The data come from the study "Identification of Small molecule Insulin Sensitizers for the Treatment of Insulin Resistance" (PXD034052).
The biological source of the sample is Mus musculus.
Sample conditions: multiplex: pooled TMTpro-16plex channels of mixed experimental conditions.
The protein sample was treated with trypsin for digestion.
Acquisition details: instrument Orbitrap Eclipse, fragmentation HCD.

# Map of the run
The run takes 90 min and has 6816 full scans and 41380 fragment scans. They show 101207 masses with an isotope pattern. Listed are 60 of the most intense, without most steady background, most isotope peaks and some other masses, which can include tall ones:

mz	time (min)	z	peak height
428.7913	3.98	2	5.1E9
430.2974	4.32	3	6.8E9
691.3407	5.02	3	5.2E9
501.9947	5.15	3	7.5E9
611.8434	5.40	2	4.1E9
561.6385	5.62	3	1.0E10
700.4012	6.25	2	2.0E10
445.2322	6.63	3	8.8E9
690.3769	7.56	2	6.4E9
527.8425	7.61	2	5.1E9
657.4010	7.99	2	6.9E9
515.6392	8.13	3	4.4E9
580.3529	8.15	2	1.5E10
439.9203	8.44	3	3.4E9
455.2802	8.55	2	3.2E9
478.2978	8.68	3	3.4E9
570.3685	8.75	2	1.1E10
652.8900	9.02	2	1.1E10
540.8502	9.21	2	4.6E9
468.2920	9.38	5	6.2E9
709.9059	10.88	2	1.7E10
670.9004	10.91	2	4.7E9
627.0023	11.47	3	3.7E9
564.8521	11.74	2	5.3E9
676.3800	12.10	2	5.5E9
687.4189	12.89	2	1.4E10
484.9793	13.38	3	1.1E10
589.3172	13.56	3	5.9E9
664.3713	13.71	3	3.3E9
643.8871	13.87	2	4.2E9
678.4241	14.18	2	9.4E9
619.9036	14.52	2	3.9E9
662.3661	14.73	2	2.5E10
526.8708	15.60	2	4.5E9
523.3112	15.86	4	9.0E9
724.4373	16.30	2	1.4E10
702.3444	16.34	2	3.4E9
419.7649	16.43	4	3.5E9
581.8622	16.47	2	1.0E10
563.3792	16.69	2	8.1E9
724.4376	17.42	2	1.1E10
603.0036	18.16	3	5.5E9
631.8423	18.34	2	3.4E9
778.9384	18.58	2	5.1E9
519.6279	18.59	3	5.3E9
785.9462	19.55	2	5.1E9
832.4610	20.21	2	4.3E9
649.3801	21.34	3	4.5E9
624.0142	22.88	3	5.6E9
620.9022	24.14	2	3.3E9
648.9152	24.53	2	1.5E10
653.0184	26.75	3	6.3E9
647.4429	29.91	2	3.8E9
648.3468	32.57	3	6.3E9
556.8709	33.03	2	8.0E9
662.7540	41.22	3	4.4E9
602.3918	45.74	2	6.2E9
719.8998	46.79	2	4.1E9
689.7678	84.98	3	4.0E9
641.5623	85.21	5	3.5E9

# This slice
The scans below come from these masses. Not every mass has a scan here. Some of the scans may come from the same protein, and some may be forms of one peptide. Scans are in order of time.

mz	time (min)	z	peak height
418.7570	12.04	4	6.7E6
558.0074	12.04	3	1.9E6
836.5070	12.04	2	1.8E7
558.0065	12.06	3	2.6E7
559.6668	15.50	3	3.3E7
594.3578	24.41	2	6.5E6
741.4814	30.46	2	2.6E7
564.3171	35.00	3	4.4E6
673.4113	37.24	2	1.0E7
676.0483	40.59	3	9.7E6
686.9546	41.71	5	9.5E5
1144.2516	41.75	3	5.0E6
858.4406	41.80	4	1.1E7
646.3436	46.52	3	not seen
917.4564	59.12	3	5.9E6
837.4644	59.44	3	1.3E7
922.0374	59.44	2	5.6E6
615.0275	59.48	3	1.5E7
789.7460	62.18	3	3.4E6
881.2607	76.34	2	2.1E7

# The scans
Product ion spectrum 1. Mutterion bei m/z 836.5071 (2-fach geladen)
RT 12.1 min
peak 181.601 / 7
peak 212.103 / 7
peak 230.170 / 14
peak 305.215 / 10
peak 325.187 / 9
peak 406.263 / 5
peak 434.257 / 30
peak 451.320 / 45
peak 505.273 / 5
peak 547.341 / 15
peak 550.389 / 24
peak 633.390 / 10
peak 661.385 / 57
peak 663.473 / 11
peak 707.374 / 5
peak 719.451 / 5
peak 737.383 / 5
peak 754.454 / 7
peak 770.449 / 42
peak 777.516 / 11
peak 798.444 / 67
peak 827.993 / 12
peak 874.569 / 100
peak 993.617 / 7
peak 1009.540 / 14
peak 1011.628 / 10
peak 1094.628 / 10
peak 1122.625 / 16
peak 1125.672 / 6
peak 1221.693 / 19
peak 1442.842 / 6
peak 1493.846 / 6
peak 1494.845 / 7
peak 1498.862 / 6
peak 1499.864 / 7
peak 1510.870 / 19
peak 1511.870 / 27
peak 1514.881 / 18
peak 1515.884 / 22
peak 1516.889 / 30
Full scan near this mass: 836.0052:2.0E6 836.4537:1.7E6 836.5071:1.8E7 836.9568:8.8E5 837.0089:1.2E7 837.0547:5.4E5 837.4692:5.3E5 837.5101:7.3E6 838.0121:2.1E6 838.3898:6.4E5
Sequences that fit:
#1 (+304.21)-ELNHPNIVK(+304.21), probability 99%
Fragment annotation: 212.103 = internal PN; 305.215 = cleaved tag; 325.187 = internal PNI; 406.263 = a1; 434.257 = b1; 451.320 = y1; 505.273 = b6++; 547.341 = b2; 550.389 = y2; 633.390 = a3; 661.385 = b3; 663.473 = y3; 770.449 = a4; 777.516 = y4; 798.444 = b4; 827.993 = parent-NH3++; 874.569 = y5; 1009.540 = b6; 1011.628 = y6; 1094.628 = a7; 1122.625 = b7; 1125.672 = y7; 1221.693 = b8

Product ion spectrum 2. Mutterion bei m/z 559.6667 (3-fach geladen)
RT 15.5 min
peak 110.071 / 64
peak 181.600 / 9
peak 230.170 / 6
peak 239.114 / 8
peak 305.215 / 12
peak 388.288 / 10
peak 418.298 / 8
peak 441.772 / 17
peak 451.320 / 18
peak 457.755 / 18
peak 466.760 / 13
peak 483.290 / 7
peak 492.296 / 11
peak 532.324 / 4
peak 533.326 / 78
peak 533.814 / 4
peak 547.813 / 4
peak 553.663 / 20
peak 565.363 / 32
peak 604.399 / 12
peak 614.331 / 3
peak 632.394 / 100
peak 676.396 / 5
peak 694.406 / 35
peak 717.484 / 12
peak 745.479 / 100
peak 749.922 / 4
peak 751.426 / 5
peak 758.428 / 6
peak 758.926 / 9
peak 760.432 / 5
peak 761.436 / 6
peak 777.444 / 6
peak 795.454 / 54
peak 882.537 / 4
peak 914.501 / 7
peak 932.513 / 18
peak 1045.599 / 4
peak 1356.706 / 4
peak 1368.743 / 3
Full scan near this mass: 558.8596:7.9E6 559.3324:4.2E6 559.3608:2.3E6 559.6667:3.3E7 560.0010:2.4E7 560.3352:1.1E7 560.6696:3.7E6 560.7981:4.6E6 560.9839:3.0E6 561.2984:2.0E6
Sequences that fit:
#1 (+304.21)-LDVIHTENK(+304.21), probability 99%
Fragment annotation: 110.071 = H immonium; 239.114 = internal HT; 305.215 = cleaved tag; 418.298 = b1; 441.772 = b5++; 451.320 = y1; 457.755 = y5-H2O++; 466.760 = y5++; 483.290 = b6-H2O++; 492.296 = b6++; 533.326 = b2; 547.813 = b7-H2O++; 553.663 = parent-H2O+++; 565.363 = y2; 604.399 = a3; 632.394 = b3; 676.396 = y3-H2O; 694.406 = y3; 717.484 = a4; 745.479 = b4; 777.444 = y4-H2O; 795.454 = y4; 882.537 = b5; 914.501 = y5-H2O; 932.513 = y5; 1045.599 = y6

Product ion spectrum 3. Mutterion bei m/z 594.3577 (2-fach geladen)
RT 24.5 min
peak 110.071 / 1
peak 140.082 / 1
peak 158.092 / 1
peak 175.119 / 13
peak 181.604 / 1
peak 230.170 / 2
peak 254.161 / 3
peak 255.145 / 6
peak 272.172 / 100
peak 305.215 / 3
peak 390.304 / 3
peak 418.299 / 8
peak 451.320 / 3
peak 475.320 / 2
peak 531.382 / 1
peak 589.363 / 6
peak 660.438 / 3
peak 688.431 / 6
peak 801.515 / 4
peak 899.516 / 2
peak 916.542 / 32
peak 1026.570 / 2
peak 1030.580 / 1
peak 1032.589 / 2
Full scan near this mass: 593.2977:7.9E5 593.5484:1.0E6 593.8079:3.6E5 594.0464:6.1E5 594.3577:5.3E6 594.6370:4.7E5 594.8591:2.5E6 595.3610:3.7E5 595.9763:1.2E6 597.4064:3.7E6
Sequences that fit:
#1 (+304.21)-LGNVLDPR, probability 99%
Fragment annotation: 158.092 = y1-NH3; 175.119 = y1; 254.161 = y2-H2O; 255.145 = y2-NH3; 272.172 = y2; 305.215 = cleaved tag; 390.304 = a1; 418.299 = b1; 475.320 = b2; 589.363 = b3; 660.438 = a4; 688.431 = b4; 801.515 = b5; 899.516 = b6-NH3; 916.542 = b6

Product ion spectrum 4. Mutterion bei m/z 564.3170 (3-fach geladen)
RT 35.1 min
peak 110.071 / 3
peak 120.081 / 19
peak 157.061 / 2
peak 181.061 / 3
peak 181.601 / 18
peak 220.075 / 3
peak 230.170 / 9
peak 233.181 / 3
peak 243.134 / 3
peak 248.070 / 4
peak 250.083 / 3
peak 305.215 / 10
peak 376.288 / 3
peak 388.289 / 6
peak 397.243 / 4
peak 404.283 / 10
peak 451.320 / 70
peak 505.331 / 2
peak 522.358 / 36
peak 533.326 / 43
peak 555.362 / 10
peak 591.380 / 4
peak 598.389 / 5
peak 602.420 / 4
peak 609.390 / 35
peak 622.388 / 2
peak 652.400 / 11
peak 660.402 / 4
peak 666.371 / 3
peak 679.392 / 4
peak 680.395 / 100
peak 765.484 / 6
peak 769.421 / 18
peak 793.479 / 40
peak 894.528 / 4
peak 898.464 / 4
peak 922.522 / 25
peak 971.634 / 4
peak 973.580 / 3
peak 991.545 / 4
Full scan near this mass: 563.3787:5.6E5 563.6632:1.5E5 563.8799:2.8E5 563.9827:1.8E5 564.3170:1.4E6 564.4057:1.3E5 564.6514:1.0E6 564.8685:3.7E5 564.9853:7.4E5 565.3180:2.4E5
Sequences that fit:
#1 (+304.21)-VEFLEC(+57.02)SAK(+304.21), probability 99%
Fragment annotation: 120.081 = F immonium; 220.075 = internal C(+57.02)S-CO; 243.134 = internal LE; 248.070 = internal C(+57.02)S; 305.215 = cleaved tag; 376.288 = a1; 404.283 = b1; 451.320 = y1; 505.331 = a2; 522.358 = y2; 533.326 = b2; 591.380 = y3-H2O; 609.390 = y3; 652.400 = a3; 680.395 = b3; 765.484 = a4; 769.421 = y4; 793.479 = b4; 894.528 = a5; 898.464 = y5; 922.522 = b5

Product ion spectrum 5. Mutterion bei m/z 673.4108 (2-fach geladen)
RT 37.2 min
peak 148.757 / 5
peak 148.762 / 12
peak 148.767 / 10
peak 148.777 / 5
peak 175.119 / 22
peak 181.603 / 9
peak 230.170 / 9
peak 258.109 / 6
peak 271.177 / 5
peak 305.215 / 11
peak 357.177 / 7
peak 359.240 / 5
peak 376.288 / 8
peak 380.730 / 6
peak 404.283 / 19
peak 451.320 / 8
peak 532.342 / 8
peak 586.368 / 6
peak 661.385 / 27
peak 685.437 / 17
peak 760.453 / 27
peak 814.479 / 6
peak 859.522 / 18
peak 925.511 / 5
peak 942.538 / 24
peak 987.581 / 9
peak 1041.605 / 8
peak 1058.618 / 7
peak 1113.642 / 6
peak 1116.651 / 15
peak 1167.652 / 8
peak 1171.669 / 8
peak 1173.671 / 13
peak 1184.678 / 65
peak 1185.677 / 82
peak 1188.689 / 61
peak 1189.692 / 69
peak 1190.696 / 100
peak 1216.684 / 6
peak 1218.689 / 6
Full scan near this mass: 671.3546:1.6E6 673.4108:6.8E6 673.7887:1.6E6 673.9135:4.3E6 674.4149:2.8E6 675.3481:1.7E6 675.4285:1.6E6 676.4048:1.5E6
Sequences that fit:
#1 (+304.21)-VQEVVQALR, probability 99%
Fragment annotation: 175.119 = y1; 271.177 = y2-NH3; 305.215 = cleaved tag; 357.177 = internal QEV; 359.240 = y3; 376.288 = a1; 404.283 = b1; 532.342 = b2; 586.368 = y5; 661.385 = b3; 685.437 = y6; 760.453 = b4; 814.479 = y7; 859.522 = b5; 925.511 = y8-NH3; 942.538 = y8; 987.581 = b6; 1058.618 = b7

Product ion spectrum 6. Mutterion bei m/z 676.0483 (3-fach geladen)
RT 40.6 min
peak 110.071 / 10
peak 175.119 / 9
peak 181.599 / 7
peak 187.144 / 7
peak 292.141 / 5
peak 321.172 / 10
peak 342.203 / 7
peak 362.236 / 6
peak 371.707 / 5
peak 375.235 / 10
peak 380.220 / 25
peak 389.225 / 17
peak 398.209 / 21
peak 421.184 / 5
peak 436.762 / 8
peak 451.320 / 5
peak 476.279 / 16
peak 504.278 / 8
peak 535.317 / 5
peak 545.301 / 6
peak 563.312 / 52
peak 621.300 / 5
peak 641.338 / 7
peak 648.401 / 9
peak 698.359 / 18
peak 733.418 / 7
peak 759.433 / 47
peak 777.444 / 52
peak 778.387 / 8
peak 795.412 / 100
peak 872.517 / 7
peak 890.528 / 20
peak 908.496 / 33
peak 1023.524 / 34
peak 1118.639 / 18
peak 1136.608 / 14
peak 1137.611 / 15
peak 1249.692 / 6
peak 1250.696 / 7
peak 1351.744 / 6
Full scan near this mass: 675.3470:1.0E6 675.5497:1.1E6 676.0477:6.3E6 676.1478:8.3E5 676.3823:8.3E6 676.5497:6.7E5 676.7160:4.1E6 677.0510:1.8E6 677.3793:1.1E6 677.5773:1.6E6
Sequences that fit:
#1 (+304.21)-GNSLTLIDLPGHESLR, probability 99%
Fragment annotation: 110.071 = H immonium; 175.119 = y1; 292.141 = internal PGH; 321.172 = y5++; 342.203 = internal LID; 362.236 = b1; 375.235 = y3; 398.209 = y7++; 421.184 = internal PGHE; 476.279 = b2; 504.278 = y4; 535.317 = a3; 545.301 = b3-H2O; 563.312 = b3; 621.300 = internal PGHESL; 641.338 = y5; 698.359 = y6; 759.433 = b5-H2O; 777.444 = b5; 778.387 = y7-NH3; 795.412 = y7; 872.517 = b6-H2O; 890.528 = b6; 908.496 = y8; 1023.524 = y9; 1118.639 = b8; 1136.608 = y10; 1137.611 = y10 isotope; 1249.692 = y11; 1250.696 = y11 isotope

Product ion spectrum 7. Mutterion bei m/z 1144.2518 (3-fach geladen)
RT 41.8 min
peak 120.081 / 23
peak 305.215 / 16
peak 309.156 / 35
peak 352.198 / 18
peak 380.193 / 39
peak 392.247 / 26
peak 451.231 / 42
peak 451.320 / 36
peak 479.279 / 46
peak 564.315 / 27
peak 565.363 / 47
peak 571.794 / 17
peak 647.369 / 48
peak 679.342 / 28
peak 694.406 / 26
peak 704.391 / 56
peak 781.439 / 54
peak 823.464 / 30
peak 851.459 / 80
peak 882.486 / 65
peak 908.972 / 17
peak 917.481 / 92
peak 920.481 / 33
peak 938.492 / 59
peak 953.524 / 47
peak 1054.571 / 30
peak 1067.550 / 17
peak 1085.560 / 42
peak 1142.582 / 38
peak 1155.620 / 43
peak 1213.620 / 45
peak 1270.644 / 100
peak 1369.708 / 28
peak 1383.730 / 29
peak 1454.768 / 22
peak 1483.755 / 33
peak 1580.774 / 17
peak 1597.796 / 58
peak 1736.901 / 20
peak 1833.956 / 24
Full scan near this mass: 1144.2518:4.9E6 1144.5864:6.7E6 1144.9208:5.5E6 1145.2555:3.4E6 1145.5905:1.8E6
Sequences that fit:
#1 (+304.21)-SSPAGFSFGAGVNNPPNAAIDTTATSENK(+304.21), probability 99%
Fragment annotation: 120.081 = F immonium; 305.215 = cleaved tag; 309.156 = internal NPP; 380.193 = internal PPNA; 392.247 = b1; 451.231 = internal PPNAA; 451.320 = y1; 479.279 = b2; 564.315 = internal PPNAAI; 565.363 = y2; 647.369 = b4; 694.406 = y3; 704.391 = b5; 781.439 = y4; 823.464 = a6; 851.459 = b6; 882.486 = y5; 908.972 = y15-NH3++; 917.481 = y15++; 920.481 = b7-H2O; 938.492 = b7; 953.524 = y6; 1054.571 = y7; 1067.550 = b8-H2O; 1085.560 = b8; 1142.582 = b9; 1155.620 = y8; 1213.620 = b10; 1270.644 = b11; 1369.708 = b12; 1383.730 = y10; 1454.768 = y11; 1483.755 = b13; 1580.774 = b14-NH3; 1597.796 = b14; 1736.901 = y14; 1833.956 = y15

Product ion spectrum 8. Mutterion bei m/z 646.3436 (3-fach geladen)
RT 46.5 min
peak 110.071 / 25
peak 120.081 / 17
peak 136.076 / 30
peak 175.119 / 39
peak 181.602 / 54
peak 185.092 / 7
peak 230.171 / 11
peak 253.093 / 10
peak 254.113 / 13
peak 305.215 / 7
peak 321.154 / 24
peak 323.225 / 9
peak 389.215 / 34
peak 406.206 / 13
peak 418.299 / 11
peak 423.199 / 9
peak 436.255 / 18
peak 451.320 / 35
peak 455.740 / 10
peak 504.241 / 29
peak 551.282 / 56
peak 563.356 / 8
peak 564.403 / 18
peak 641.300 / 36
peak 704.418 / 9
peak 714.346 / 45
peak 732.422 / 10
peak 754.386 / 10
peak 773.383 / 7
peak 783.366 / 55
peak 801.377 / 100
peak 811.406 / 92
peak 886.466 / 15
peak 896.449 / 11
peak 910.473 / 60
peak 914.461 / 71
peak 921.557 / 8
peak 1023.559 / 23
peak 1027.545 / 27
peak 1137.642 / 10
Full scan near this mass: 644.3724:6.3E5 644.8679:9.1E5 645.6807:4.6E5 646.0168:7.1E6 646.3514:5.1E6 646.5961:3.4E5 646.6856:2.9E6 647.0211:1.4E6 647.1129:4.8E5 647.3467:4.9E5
Sequences that fit:
#1 (+304.21)-MDYSLLVGIHDVDR, probability 99%
Fragment annotation: 110.071 = H immonium; 136.076 = Y immonium; 175.119 = y1; 253.093 = internal HD; 305.215 = cleaved tag; 321.154 = y5++; 389.215 = y3; 406.206 = y7++; 423.199 = internal GIHD; 436.255 = b1; 455.740 = y8++; 504.241 = y4; 551.282 = b2; 641.300 = y5; 714.346 = b3; 754.386 = y6; 773.383 = a4; 783.366 = b4-H2O; 801.377 = b4; 811.406 = y7; 886.466 = a5; 896.449 = b5-H2O; 910.473 = y8; 914.461 = b5; 1023.559 = y9; 1027.545 = b6

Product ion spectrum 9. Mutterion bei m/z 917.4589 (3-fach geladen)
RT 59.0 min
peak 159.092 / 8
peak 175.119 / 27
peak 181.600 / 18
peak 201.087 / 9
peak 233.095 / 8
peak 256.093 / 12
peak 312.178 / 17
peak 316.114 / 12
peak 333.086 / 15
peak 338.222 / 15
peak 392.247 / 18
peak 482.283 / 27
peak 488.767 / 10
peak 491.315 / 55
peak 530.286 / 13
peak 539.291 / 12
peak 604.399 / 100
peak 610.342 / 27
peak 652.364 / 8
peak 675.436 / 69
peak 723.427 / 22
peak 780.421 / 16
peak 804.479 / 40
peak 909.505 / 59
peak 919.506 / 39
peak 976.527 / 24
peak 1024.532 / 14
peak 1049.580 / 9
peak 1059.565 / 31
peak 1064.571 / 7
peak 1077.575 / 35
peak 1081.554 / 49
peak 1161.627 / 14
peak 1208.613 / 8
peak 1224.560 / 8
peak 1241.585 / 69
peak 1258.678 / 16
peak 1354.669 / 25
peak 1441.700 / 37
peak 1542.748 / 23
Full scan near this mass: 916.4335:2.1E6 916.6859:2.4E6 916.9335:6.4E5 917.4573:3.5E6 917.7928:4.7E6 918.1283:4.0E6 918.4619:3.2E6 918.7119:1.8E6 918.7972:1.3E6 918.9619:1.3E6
Sequences that fit:
#1 (+304.21)-SVIAEDGTMTSLC(+57.02)GDWLQGLHR, probability 99%
Fragment annotation: 159.092 = W immonium; 175.119 = y1; 201.087 = internal AE; 233.095 = internal TM; 312.178 = y2; 316.114 = internal AED; 333.086 = internal C(+57.02)GD; 392.247 = b1; 482.283 = y4; 491.315 = b2; 604.399 = b3; 610.342 = y5; 675.436 = b4; 723.427 = y6; 804.479 = b5; 909.505 = y7; 919.506 = b6; 976.527 = b7; 1024.532 = y8; 1049.580 = a8; 1059.565 = b8-H2O; 1077.575 = b8; 1081.554 = y9; 1208.613 = b9; 1224.560 = y10-NH3; 1241.585 = y10; 1354.669 = y11; 1441.700 = y12; 1542.748 = y13

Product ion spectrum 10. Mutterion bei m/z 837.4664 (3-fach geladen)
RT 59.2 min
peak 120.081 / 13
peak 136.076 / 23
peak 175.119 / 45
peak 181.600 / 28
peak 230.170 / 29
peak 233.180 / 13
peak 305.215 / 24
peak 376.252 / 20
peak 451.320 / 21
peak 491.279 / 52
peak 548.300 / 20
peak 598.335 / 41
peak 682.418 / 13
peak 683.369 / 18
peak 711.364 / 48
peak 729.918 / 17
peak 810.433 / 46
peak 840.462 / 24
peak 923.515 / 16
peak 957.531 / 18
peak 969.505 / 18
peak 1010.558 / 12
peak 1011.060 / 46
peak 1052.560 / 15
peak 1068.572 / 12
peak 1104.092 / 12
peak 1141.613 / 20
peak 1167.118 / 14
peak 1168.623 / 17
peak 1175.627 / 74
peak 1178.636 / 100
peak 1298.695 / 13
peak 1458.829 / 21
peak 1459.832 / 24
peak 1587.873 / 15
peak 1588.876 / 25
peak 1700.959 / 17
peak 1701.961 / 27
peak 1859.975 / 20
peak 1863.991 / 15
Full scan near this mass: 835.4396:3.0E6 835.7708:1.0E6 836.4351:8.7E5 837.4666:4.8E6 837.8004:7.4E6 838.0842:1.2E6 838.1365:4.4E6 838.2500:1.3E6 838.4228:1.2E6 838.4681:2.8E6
Sequences that fit:
#1 (+304.21)-ADGYVLEGK(+304.21)ELEFYLR, probability 99%
Fragment annotation: 120.081 = F immonium; 136.076 = Y immonium; 175.119 = y1; 305.215 = cleaved tag; 376.252 = b1; 491.279 = b2; 548.300 = b3; 598.335 = y4; 683.369 = a4; 711.364 = b4; 729.918 = y9++; 810.433 = b5; 840.462 = y6; 923.515 = b6; 969.505 = y7; 1010.558 = y14++; 1052.560 = b7; 1458.829 = y9; 1459.832 = y9 isotope; 1587.873 = y10; 1588.876 = y10 isotope; 1700.959 = y11; 1701.961 = y11 isotope

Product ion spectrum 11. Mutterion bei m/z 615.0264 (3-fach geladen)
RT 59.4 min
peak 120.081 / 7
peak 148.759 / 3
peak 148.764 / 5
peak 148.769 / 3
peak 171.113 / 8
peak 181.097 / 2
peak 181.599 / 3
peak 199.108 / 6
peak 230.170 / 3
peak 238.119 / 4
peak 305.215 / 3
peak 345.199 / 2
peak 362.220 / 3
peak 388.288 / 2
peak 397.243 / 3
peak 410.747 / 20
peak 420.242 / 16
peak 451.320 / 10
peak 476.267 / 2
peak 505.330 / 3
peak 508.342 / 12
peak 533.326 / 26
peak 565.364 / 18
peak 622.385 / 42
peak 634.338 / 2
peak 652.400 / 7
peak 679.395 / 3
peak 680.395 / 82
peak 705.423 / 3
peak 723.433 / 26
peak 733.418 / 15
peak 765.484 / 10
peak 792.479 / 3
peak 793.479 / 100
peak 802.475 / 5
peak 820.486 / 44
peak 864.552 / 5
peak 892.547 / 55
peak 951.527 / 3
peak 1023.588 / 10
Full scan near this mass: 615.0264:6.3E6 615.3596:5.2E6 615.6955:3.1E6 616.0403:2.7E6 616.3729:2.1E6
Sequences that fit:
#1 (+304.21)-DIFLVMPTGGGK(+304.21), probability 99%
Fragment annotation: 120.081 = F immonium; 171.113 = internal PT-CO; 181.097 = internal PT-H2O; 199.108 = internal PT; 305.215 = cleaved tag; 362.220 = y5++; 410.747 = y6++; 420.242 = b1; 451.320 = y1; 476.267 = y7++; 505.330 = a2; 508.342 = y2; 533.326 = b2; 565.364 = y3; 622.385 = y4; 652.400 = a3; 680.395 = b3; 705.423 = y5-H2O; 723.433 = y5; 765.484 = a4; 793.479 = b4; 802.475 = y6-H2O; 820.486 = y6; 864.552 = a5; 892.547 = b5; 951.527 = y7; 1023.588 = b6

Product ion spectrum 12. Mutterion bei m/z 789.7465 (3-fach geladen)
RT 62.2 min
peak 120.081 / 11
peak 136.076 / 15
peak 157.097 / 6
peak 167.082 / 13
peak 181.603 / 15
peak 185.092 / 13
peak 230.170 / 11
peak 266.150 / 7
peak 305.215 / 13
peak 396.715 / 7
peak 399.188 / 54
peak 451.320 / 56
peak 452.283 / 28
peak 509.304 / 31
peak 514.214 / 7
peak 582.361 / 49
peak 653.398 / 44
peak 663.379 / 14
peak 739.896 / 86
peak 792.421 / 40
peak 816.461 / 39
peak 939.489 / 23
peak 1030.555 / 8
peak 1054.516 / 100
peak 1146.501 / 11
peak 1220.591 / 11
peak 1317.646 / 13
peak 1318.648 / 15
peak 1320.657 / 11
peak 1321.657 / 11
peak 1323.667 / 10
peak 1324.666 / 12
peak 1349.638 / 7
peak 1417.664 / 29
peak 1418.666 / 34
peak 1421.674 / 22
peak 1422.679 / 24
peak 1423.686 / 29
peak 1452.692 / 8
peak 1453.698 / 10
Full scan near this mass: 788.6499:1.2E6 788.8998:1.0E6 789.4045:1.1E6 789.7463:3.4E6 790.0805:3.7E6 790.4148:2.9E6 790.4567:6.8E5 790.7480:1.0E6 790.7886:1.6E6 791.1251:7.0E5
Sequences that fit:
#1 (+304.21)-FGPGEFDPSVDVYAMK(+304.21), probability 99%
Fragment annotation: 120.081 = F immonium; 136.076 = Y immonium; 157.097 = internal PS-CO; 167.082 = internal PS-H2O; 185.092 = internal PS; 305.215 = cleaved tag; 399.188 = internal DPSV; 451.320 = y1; 452.283 = b1; 509.304 = b2; 582.361 = y2; 653.398 = y3; 663.379 = b4; 792.421 = b5; 816.461 = y4; 939.489 = b6; 1030.555 = y6; 1054.516 = b7; 1220.591 = b9-H2O; 1452.692 = b11; 1453.698 = b11 isotope

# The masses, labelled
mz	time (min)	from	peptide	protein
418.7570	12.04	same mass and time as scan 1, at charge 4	(+304.21)-ELNHPNIVK(+304.21)	Cdk2
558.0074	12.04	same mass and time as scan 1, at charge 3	(+304.21)-ELNHPNIVK(+304.21)	Cdk2
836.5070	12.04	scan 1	(+304.21)-ELNHPNIVK(+304.21)	Cdk2
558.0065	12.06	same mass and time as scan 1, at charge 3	(+304.21)-ELNHPNIVK(+304.21)	Cdk2
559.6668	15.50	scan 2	(+304.21)-LDVIHTENK(+304.21)	Cdk2
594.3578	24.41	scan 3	(+304.21)-LGNVLDPR	Vars2
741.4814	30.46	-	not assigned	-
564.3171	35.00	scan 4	(+304.21)-VEFLEC(+57.02)SAK(+304.21)	Srprb
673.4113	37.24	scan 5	(+304.21)-VQEVVQALR	Vars2
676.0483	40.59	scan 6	(+304.21)-GNSLTLIDLPGHESLR	Srprb
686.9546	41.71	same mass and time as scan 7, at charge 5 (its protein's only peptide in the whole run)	(+304.21)-SSPAGFSFGAGVNNPPNAAIDTTATSENK(+304.21)	Nup153 (rests on one peptide)
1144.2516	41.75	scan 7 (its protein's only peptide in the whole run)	(+304.21)-SSPAGFSFGAGVNNPPNAAIDTTATSENK(+304.21)	Nup153 (rests on one peptide)
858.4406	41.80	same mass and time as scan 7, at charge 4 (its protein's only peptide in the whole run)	(+304.21)-SSPAGFSFGAGVNNPPNAAIDTTATSENK(+304.21)	Nup153 (rests on one peptide)
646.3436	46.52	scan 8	(+304.21)-MDYSLLVGIHDVDR	Pip4k2b
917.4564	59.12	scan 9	(+304.21)-SVIAEDGTMTSLC(+57.02)GDWLQGLHR	Vars2
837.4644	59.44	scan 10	(+304.21)-ADGYVLEGK(+304.21)ELEFYLR	Rps8
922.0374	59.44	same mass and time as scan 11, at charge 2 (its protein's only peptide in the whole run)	(+304.21)-DIFLVMPTGGGK(+304.21)	Recql (rests on one peptide)
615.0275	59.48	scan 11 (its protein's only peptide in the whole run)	(+304.21)-DIFLVMPTGGGK(+304.21)	Recql (rests on one peptide)
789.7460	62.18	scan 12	(+304.21)-FGPGEFDPSVDVYAMK(+304.21)	Pip4k2b
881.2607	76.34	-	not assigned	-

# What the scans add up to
- Scans 1 and 2: 2 peptides of Cyclin-dependent kinase 2 (Cdk2, P97377). These scans cover residues 57-65 and 67-75 of its 346 residues.
- Scans 3, 5 and 9: 3 peptides of Valine--tRNA ligase, mitochondrial (Vars2, Q3U2A8). These scans cover residues 414-435, 664-671 and 907-915 of its 1060 residues.
- Scans 4 and 6: 2 peptides of Signal recognition particle receptor subunit beta (Srprb, P47758). These scans cover residues 108-123 and 239-247 of its 269 residues.
- Scans 8 and 12: 2 peptides of Phosphatidylinositol 5-phosphate 4-kinase type-2 beta (Pip4k2b, Q80XI4). These scans cover residues 277-290 and 337-352 of its 416 residues.